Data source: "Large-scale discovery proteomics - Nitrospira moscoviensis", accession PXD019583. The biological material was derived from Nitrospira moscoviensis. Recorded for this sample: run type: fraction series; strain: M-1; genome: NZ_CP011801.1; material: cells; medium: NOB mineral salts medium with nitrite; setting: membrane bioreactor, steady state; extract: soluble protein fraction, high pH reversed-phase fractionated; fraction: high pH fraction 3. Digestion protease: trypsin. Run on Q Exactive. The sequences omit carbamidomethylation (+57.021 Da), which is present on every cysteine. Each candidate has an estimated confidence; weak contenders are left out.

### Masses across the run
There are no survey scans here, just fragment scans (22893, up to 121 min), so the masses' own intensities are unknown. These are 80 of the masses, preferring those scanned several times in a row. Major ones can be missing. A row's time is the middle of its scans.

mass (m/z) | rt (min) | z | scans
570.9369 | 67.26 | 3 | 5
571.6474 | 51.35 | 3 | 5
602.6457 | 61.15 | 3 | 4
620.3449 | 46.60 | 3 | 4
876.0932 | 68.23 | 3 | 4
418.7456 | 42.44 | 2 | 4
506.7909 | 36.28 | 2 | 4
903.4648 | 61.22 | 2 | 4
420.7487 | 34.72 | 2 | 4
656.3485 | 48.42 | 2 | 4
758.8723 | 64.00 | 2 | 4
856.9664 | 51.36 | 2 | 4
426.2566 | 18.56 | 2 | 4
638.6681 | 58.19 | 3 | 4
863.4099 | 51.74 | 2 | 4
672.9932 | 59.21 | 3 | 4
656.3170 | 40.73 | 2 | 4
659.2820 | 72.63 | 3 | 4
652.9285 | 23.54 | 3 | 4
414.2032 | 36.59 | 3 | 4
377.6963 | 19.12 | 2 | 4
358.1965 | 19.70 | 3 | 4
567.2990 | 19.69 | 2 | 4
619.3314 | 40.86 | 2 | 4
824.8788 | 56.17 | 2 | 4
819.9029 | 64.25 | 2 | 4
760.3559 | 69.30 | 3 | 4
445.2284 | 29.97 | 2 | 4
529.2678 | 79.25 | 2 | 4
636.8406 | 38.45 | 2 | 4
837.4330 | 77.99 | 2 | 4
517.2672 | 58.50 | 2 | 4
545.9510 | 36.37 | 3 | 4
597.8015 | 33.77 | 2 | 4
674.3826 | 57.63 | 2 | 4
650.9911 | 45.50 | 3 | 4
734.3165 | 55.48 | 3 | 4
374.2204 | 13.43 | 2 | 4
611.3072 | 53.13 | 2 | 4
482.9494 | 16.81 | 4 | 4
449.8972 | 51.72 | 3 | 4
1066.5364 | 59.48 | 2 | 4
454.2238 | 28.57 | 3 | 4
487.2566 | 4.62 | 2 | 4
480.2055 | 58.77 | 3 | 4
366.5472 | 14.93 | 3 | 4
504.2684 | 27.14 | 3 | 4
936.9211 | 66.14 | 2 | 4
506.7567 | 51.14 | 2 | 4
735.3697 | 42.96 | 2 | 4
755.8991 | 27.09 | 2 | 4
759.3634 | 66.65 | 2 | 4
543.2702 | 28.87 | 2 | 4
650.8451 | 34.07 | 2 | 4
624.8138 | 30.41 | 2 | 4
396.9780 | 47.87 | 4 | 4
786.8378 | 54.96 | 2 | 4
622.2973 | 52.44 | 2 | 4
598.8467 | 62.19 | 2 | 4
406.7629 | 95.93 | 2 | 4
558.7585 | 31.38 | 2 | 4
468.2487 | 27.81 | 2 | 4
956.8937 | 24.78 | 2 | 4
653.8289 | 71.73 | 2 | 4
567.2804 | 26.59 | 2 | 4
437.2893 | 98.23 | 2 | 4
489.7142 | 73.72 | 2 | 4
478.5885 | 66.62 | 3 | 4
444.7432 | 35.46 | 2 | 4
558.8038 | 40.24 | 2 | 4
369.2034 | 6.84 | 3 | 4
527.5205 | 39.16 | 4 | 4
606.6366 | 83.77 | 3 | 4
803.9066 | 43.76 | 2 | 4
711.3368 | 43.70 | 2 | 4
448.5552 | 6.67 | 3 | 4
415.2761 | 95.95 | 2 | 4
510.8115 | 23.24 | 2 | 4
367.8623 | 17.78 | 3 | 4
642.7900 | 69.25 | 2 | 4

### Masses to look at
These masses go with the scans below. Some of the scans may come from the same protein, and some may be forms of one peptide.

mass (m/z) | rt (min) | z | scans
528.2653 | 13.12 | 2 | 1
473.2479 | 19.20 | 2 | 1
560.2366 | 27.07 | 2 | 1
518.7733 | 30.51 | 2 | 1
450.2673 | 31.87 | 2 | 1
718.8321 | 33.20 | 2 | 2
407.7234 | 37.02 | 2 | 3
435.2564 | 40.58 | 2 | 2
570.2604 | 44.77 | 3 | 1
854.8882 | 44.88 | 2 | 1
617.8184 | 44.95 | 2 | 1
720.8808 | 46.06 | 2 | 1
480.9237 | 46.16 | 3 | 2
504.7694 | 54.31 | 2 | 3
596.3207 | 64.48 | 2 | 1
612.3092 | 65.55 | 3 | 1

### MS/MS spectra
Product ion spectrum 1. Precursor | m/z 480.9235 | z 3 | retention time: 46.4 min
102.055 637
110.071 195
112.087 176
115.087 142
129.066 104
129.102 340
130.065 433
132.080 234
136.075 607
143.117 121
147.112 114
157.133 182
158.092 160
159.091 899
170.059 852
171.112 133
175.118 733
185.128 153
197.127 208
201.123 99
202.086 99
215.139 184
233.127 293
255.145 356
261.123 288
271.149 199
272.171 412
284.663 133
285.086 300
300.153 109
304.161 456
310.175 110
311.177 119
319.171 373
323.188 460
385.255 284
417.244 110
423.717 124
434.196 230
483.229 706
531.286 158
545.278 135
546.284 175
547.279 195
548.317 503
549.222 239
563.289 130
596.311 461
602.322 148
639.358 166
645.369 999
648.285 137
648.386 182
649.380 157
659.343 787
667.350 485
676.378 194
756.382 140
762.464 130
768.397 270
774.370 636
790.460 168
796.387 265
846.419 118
Top hit: GGRPDLAEPYLPR
Match probability: 99%
Source protein: AB hydrolase-1 domain-containing protein (NITMOv2_3837, A0A0K2GH09)
Interpreted peaks:
mz,ion
175.118,y1
272.171,y2
385.255,y3
548.317,y4
645.369,y5
323.188,y5++
271.149,b3
483.229,b5
596.311,b6
667.350,b7
796.387,b8
158.092,y1-NH3
255.145,y2-NH3
531.286,y4-NH3
639.358,a7
768.397,a8
300.153,int. DLA
102.055,immonium E
112.087,immonium R-NH3
136.075,immonium Y

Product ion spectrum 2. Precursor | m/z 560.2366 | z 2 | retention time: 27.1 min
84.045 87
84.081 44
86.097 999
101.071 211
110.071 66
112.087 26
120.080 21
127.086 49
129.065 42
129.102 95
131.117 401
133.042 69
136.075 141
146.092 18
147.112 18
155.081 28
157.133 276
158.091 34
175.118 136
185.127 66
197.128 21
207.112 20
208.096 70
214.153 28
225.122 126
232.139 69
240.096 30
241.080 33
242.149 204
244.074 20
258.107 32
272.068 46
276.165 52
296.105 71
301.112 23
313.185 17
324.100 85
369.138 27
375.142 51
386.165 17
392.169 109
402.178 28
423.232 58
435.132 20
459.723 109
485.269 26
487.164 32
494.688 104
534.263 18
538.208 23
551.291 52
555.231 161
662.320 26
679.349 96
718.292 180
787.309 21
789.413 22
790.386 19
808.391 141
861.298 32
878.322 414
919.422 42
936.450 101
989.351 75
Top hit: LQCYYCGR
Match probability: 99%
Source protein: Uncharacterized protein (NITMOv2_4087, A0A0K2GHZ4)
Interpreted peaks:
mz,ion
175.118,y1
232.139,y2
392.169,y3
555.231,y4
718.292,y5
878.322,y6
242.149,b2
402.178,b3
158.091,y1-NH3
375.142,y3-NH3
538.208,y4-NH3
861.298,y6-NH3
989.351,y7-NH3
225.122,b2-NH3
214.153,a2
296.105,int. CY-CO
324.100,int. CY
487.164,int. CYY
84.045,immonium Q-NH3
86.097,immonium L/I
101.071,immonium Q
112.087,immonium R-NH3
133.042,immonium C(cam)
136.075,immonium Y

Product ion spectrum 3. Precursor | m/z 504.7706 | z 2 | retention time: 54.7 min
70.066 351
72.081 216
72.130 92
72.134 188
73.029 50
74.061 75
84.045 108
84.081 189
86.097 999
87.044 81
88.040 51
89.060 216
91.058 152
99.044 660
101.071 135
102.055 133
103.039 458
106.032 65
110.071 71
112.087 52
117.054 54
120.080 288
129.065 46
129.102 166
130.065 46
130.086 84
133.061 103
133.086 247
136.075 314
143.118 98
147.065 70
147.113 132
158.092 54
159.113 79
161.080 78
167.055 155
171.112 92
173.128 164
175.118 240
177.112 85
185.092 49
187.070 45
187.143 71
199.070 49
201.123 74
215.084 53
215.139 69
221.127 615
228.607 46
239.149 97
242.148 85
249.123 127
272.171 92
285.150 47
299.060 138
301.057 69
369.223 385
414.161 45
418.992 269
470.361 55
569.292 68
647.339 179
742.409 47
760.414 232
Top hit: TFLTEIER
Match probability: 50%
Close rivals: something unlisted, probability 50%
Source protein: Lipoprotein (NITMOv2_3420, A0A0K2GGR7), if the peptide is right
Interpreted peaks:
mz,ion
175.118,y1
647.339,y5
760.414,y6
249.123,b2
158.092,y1-NH3
742.409,y6-H2O
74.061,a1
221.127,a2
84.045,immonium E-H2O
86.097,immonium L/I
102.055,immonium E
112.087,immonium R-NH3
120.080,immonium F

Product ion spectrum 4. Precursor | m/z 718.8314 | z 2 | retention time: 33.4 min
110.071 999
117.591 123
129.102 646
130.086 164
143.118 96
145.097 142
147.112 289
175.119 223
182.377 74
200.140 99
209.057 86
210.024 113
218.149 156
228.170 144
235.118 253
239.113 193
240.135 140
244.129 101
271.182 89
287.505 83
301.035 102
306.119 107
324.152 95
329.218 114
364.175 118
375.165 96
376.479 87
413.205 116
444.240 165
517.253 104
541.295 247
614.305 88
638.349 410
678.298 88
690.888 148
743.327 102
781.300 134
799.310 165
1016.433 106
Top hit: HTEMNWPPPEAK
Match probability: 99%
Source protein: Uncharacterized protein (NITMOv2_4087, A0A0K2GHZ4)
Interpreted peaks:
mz,ion
147.112,y1
218.149,y2
444.240,y4
541.295,y5
638.349,y6
239.113,b2
799.310,b6
129.102,y1-H2O
130.086,y1-NH3
200.140,y2-H2O
781.300,b6-H2O
324.152,int. PPE
110.071,immonium H

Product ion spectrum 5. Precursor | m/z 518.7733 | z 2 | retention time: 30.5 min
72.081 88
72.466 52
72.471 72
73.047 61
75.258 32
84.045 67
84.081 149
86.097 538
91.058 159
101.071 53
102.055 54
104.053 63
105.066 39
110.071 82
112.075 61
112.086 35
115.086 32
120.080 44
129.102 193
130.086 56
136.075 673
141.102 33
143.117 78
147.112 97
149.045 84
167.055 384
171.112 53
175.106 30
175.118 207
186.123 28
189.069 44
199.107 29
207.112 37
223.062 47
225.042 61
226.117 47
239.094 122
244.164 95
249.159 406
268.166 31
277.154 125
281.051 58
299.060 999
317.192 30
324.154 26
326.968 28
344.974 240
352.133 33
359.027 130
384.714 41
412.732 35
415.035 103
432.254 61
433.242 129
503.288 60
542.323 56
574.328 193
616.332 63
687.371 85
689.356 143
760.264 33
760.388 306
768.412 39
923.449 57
Top hit: LYADAAASVR
Match probability: 99%
Source protein: Oxidoreductase, Glucose/ribitol dehydrogenase family (NITMOv2_2534, A0A0K2GED2)
Interpreted peaks:
mz,ion
175.118,y1
432.254,y4
503.288,y5
574.328,y6
689.356,y7
760.388,y8
923.449,y9
277.154,b2
249.159,a2
72.081,immonium V
86.097,immonium L/I
112.086,immonium R-NH3
136.075,immonium Y

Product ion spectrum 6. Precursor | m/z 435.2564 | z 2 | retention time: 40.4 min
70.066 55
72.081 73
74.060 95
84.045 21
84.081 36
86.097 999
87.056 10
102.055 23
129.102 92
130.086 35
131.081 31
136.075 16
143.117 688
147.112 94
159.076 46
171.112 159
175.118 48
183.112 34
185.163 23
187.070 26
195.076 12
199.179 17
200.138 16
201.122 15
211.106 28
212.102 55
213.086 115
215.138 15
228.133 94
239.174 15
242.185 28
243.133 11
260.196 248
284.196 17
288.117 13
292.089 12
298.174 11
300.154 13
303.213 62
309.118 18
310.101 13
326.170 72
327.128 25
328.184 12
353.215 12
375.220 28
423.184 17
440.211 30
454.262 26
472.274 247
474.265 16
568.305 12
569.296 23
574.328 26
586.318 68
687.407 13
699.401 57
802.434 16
Top hit: GLLNPDLK
Match probability: 99%
Source protein: Sulfurtransferase (NITMOv2_3597, A0A0K2GGM9)
Interpreted peaks:
mz,ion
147.112,y1
260.196,y2
375.220,y3
472.274,y4
586.318,y5
699.401,y6
171.112,b2
284.196,b3
129.102,y1-H2O
130.086,y1-NH3
242.185,y2-H2O
454.262,y4-H2O
568.305,y5-H2O
569.296,y5-NH3
143.117,a2
200.138,int. LN-CO
212.102,int. NP
213.086,int. PD
228.133,int. LN
326.170,int. PDL
327.128,int. NPD
440.211,int. LNPD
70.066,immonium P
84.081,immonium K-NH3
86.097,immonium L/I
87.056,immonium N
Likely co-fragmented peptide: TGELVDLGVDKR/3 at m/z 434.57, with b2 159.076, y1 175.118, b3 288.117, y2 303.213, y5 574.328, y6 687.407, y7 802.434

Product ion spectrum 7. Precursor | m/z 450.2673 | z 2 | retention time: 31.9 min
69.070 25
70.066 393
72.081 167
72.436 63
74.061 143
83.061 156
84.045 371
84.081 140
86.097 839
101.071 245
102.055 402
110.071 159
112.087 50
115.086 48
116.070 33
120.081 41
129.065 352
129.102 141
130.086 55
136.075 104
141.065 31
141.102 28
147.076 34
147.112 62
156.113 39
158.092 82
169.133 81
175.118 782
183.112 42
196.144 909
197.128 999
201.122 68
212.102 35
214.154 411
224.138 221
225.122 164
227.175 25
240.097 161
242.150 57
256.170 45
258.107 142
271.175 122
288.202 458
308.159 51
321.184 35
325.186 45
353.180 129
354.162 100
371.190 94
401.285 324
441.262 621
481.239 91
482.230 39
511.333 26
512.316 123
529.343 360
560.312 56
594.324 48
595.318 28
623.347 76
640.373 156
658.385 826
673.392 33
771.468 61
Top hit: QIEQILR
Match probability: 99%
Source protein: Sulfurtransferase (NITMOv2_3597, A0A0K2GGM9)
Interpreted peaks:
mz,ion
175.118,y1
288.202,y2
401.285,y3
529.343,y4
658.385,y5
771.468,y6
242.150,b2
371.190,b3
158.092,y1-NH3
271.175,y2-NH3
511.333,y4-H2O
512.316,y4-NH3
640.373,y5-H2O
321.184,y5-NH3++
224.138,b2-H2O
225.122,b2-NH3
353.180,b3-H2O
354.162,b3-NH3
481.239,b4-H2O
594.324,b5-H2O
101.071,a1
214.154,a2
441.262,precursor-H2O++
227.175,int. IL
240.097,int. EQ-H2O
258.107,int. EQ
84.045,immonium E-H2O
86.097,immonium L/I
102.055,immonium E
112.087,immonium R-NH3

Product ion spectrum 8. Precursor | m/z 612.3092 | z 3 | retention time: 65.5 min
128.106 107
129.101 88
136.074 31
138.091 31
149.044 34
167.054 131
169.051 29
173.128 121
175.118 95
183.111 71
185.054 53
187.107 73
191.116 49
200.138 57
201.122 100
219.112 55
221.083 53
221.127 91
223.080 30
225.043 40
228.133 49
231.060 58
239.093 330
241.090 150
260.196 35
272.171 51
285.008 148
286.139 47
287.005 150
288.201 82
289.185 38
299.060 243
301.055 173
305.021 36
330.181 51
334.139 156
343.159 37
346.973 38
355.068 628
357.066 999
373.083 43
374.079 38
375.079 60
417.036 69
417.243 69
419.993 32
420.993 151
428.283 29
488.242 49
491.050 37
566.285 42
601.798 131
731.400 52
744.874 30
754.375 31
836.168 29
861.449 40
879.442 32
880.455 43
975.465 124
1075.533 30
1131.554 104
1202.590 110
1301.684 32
Top hit: VTFADVAGVDEAKDELR
Match probability: 99%
Source protein: ATP-dependent zinc metalloprotease FtsH (ftsH, A0A0K2GHB2)
Interpreted peaks:
mz,ion
175.118,y1
288.201,y2
417.243,y3
731.400,y6
488.242,y8++
1131.554,y10
566.285,y10++
1202.590,y11
601.798,y11++
1301.684,y12
201.122,b2
975.465,b10
183.111,b2-H2O
330.181,b3-H2O
173.128,a2

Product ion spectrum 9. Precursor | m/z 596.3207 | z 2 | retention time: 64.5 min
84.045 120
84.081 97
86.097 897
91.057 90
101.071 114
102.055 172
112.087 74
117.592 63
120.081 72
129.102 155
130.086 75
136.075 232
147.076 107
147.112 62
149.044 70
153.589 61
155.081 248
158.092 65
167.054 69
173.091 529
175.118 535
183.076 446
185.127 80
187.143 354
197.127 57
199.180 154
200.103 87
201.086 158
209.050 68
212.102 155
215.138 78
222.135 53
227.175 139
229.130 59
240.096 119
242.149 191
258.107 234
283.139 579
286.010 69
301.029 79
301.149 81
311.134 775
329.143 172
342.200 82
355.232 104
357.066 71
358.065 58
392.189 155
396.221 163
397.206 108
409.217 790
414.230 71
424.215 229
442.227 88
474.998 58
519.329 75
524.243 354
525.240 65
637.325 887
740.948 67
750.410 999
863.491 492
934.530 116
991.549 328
Top hit: EAGALLLDYAR
Match probability: 99%
Source protein: Inositol-1-monophosphatase (NITMOv2_0041, A0A0K2G6C9)
Interpreted peaks:
mz,ion
175.118,y1
409.217,y3
524.243,y4
637.325,y5
750.410,y6
863.491,y7
934.530,y8
991.549,y9
201.086,b2
258.107,b3
329.143,b4
442.227,b5
158.092,y1-NH3
229.130,y2-NH3
392.189,y3-NH3
183.076,b2-H2O
240.096,b3-H2O
311.134,b4-H2O
424.215,b5-H2O
102.055,a1
173.091,a2
301.149,a4
414.230,a5
185.127,int. AL
199.180,int. LL-CO
200.103,int. AGA
227.175,int. LL
242.149,int. GAL
342.200,int. LLD
355.232,int. GALL
84.045,immonium E-H2O
86.097,immonium L/I
112.087,immonium R-NH3
136.075,immonium Y

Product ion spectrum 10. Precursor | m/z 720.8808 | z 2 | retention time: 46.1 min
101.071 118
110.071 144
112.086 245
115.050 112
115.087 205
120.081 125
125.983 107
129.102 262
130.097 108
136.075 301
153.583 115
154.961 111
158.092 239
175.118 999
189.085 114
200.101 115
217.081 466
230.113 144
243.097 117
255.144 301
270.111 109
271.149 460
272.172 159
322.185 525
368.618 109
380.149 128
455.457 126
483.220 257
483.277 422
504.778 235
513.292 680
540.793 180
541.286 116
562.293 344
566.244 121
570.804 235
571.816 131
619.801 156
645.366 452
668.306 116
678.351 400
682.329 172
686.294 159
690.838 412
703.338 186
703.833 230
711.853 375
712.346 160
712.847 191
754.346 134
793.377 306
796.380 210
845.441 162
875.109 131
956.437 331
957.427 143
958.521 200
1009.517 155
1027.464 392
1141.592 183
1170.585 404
The same neutral mass as scan 1, in a different charge state and at about the same time. The peaks in common include that scan's b3, b5, b8, y1, y2 and y5.
Top hit: GGRPDLAEPYLPR
Match probability: 99%
Source protein: AB hydrolase-1 domain-containing protein (NITMOv2_3837, A0A0K2GH09)
Interpreted peaks:
mz,ion
175.118,y1
272.172,y2
645.366,y5
845.441,y7
958.521,y8
1170.585,y10
115.050,b2
271.149,b3
483.220,b5
796.380,b8
158.092,y1-NH3
255.144,y2-NH3
112.086,immonium R-NH3
136.075,immonium Y

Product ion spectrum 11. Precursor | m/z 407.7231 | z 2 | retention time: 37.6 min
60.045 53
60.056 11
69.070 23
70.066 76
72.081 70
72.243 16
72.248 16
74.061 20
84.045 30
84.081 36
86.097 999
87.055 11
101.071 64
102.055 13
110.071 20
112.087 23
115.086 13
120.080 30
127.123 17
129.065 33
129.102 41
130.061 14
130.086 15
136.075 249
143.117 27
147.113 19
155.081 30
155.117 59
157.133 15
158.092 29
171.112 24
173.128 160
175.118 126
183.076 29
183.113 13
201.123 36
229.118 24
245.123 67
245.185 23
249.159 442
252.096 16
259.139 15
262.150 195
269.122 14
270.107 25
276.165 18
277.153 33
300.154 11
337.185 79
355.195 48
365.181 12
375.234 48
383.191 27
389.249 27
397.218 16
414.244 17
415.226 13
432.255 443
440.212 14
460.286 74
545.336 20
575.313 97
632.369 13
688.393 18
Top hit: (pyro)-QASIGISR
Match probability: 99%
Source protein: Uncharacterized protein (NITMOv2_1737, A0A0K2GC16)
Interpreted peaks:
mz,ion
175.118,y1
262.150,y2
375.234,y3
432.255,y4
545.336,y5
632.369,y6
183.076,b2
270.107,b3
383.191,b4
440.212,b5
158.092,y1-NH3
245.123,y2-NH3
414.244,y4-H2O
415.226,y4-NH3
252.096,b3-H2O
365.181,b4-H2O
84.045,a1
155.081,a2
355.195,a4
143.117,int. IG-CO
171.112,int. IG
173.128,int. SI-CO
183.113,int. SI-H2O
201.123,int. SI
60.045,immonium S
86.097,immonium L/I
101.071,immonium Q
112.087,immonium R-NH3

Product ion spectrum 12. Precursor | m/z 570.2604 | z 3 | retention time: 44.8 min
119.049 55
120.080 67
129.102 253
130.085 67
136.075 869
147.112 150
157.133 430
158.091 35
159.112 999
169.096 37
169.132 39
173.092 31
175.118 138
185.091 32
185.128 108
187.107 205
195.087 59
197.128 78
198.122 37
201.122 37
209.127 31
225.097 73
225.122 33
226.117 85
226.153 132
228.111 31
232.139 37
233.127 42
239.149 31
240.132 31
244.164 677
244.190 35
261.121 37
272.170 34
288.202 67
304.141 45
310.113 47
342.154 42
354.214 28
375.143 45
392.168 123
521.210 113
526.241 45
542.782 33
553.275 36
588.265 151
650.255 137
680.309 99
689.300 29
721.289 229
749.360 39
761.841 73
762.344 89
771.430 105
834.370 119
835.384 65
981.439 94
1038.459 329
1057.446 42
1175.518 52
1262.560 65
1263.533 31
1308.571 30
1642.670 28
Top hit: SVYPSHGFLAEECGR
Match probability: 99%
Source protein: Inositol-1-monophosphatase (NITMOv2_0041, A0A0K2G6C9)
Interpreted peaks:
mz,ion
175.118,y1
232.139,y2
392.168,y3
521.210,y4
650.255,y5
721.289,y6
834.370,y7
981.439,y8
1038.459,y9
1175.518,y10
588.265,y10++
1262.560,y11
680.309,y12++
761.841,y13++
187.107,b2
158.091,y1-NH3
375.143,y3-NH3
169.096,b2-H2O
159.112,a2
157.133,int. LA-CO
185.091,int. PS
185.128,int. LA
195.087,int. HG
225.097,int. SH
233.127,int. YP-CO
261.121,int. YP
342.154,int. HGF
526.241,int. PSHGF
120.080,immonium F
136.075,immonium Y
762.344,y13++ iso1

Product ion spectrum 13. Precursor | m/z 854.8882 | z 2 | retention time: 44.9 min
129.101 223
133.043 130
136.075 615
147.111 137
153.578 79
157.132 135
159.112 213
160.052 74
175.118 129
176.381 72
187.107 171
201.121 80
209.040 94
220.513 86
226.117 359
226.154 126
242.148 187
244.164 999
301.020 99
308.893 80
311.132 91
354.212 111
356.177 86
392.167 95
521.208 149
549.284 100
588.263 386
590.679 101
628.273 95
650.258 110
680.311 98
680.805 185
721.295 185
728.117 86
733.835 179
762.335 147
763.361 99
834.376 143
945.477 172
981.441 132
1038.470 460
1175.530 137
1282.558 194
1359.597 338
Same neutral mass as scan 12, in a different charge state and at about the same time. Shared peaks include that scan's y5, y6, y7, y8, y9, y10, y10++ and y12++.
Top hit: SVYPSHGFLAEECGR
Match probability: 99%
Source protein: Inositol-1-monophosphatase (NITMOv2_0041, A0A0K2G6C9)
Interpreted peaks:
mz,ion
175.118,y1
392.167,y3
521.208,y4
650.258,y5
721.295,y6
834.376,y7
981.441,y8
1038.470,y9
1175.530,y10
588.263,y10++
1359.597,y12
680.311,y12++
187.107,b2
159.112,a2
133.043,immonium C(cam)
136.075,immonium Y

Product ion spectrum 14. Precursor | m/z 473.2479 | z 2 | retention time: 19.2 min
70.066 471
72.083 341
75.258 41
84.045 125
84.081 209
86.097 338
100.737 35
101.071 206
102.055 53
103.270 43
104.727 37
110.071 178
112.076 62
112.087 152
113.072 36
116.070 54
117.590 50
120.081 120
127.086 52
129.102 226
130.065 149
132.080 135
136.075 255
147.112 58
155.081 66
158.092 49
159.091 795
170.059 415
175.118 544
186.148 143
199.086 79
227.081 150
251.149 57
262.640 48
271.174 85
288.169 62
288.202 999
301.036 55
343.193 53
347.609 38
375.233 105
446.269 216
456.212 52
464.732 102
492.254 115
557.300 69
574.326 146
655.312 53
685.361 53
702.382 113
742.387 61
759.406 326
Top hit: WGQQATVR
Match probability: 99%
Source protein: Uncharacterized protein (NITMOv2_3852, A0A0K2GH24)
Interpreted peaks:
mz,ion
175.118,y1
375.233,y3
446.269,y4
574.326,y5
702.382,y6
759.406,y7
158.092,y1-NH3
557.300,y5-NH3
685.361,y6-NH3
464.732,precursor-NH3++
84.045,immonium Q-NH3
101.071,immonium Q
112.087,immonium R-NH3
159.091,immonium W

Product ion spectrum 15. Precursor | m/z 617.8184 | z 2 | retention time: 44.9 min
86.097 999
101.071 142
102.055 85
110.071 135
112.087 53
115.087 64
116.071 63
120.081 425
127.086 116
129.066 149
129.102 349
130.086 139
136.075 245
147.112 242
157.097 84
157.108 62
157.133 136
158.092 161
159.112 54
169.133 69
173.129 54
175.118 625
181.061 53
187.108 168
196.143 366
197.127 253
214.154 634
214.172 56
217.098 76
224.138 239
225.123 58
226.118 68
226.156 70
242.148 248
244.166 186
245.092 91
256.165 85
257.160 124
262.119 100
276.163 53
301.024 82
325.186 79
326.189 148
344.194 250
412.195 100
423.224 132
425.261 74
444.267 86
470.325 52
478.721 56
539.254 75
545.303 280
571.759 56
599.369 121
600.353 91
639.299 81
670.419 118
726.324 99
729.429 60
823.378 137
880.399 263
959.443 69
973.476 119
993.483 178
Top hit: QIIGPSTDFEK
Match probability: 99%
Source protein: Uncharacterized protein (NITMOv2_3137, A0A0K2GF06)
Interpreted peaks:
mz,ion
147.112,y1
423.224,y3
639.299,y5
726.324,y6
823.378,y7
412.195,y7++
880.399,y8
993.483,y9
242.148,b2
129.102,y1-H2O
130.086,y1-NH3
224.138,b2-H2O
225.123,b2-NH3
101.071,a1
214.154,a2
86.097,immonium L/I
102.055,immonium E
120.081,immonium F

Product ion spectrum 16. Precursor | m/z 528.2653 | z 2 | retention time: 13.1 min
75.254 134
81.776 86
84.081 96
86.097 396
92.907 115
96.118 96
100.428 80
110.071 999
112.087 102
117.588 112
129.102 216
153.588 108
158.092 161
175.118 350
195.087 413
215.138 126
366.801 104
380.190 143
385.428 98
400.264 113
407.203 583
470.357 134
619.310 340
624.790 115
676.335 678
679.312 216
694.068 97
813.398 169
Top hit: IEHGPSPYR
Match probability: 99%
Source protein: Inositol-1-monophosphatase (NITMOv2_0041, A0A0K2G6C9)
Interpreted peaks:
mz,ion
175.118,y1
619.310,y5
676.335,y6
813.398,y7
407.203,y7++
380.190,b3
158.092,y1-NH3
215.138,a2
195.087,int. HG
86.097,immonium L/I
110.071,immonium H
112.087,immonium R-NH3

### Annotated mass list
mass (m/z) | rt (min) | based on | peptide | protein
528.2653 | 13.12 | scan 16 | IEHGPSPYR | Inositol-1-monophosphatase (A0A0K2G6C9)
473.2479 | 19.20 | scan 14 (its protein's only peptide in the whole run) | WGQQATVR | Uncharacterized protein (A0A0K2GH24) (rests on one peptide)
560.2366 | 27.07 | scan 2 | LQCYYCGR | Uncharacterized protein (A0A0K2GHZ4)
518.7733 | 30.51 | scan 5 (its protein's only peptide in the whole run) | LYADAAASVR | Oxidoreductase, Glucose/ribitol dehydrogenase family (A0A0K2GED2) (rests on one peptide)
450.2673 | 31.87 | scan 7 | QIEQILR | Sulfurtransferase (A0A0K2GGM9)
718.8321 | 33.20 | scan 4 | HTEMNWPPPEAK | Uncharacterized protein (A0A0K2GHZ4)
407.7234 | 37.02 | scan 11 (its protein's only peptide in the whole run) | (pyro)-QASIGISR | Uncharacterized protein (A0A0K2GC16) (rests on one peptide)
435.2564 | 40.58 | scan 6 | GLLNPDLK | Sulfurtransferase (A0A0K2GGM9)
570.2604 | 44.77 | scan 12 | SVYPSHGFLAEECGR | Inositol-1-monophosphatase (A0A0K2G6C9)
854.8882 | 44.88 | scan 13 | SVYPSHGFLAEECGR | Inositol-1-monophosphatase (A0A0K2G6C9)
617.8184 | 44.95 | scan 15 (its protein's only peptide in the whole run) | QIIGPSTDFEK | Uncharacterized protein (A0A0K2GF06) (rests on one peptide)
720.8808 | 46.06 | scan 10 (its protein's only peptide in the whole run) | GGRPDLAEPYLPR | AB hydrolase-1 domain-containing protein (A0A0K2GH09) (rests on one peptide)
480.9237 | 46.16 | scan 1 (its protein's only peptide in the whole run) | GGRPDLAEPYLPR | AB hydrolase-1 domain-containing protein (A0A0K2GH09) (rests on one peptide)
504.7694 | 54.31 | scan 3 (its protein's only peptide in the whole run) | TFLTEIER (uncertain) | Lipoprotein (A0A0K2GGR7), if the peptide is right (rests on one peptide)
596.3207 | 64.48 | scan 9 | EAGALLLDYAR | Inositol-1-monophosphatase (A0A0K2G6C9)
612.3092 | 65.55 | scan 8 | VTFADVAGVDEAKDELR | ftsH

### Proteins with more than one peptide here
- Scans 2 and 4: 2 peptides of Uncharacterized protein (NITMOv2_4087, A0A0K2GHZ4). These scans cover residues 114-133 of its 134 residues.
- Scans 6 and 7: 2 peptides of Sulfurtransferase (NITMOv2_3597, A0A0K2GGM9). These scans cover residues 58-72 of its 292 residues.
- Scans 9, 12, 13 and 16: 3 peptides of Inositol-1-monophosphatase (NITMOv2_0041, A0A0K2G6C9). These scans cover residues 76-86 and 117-140 of its 326 residues.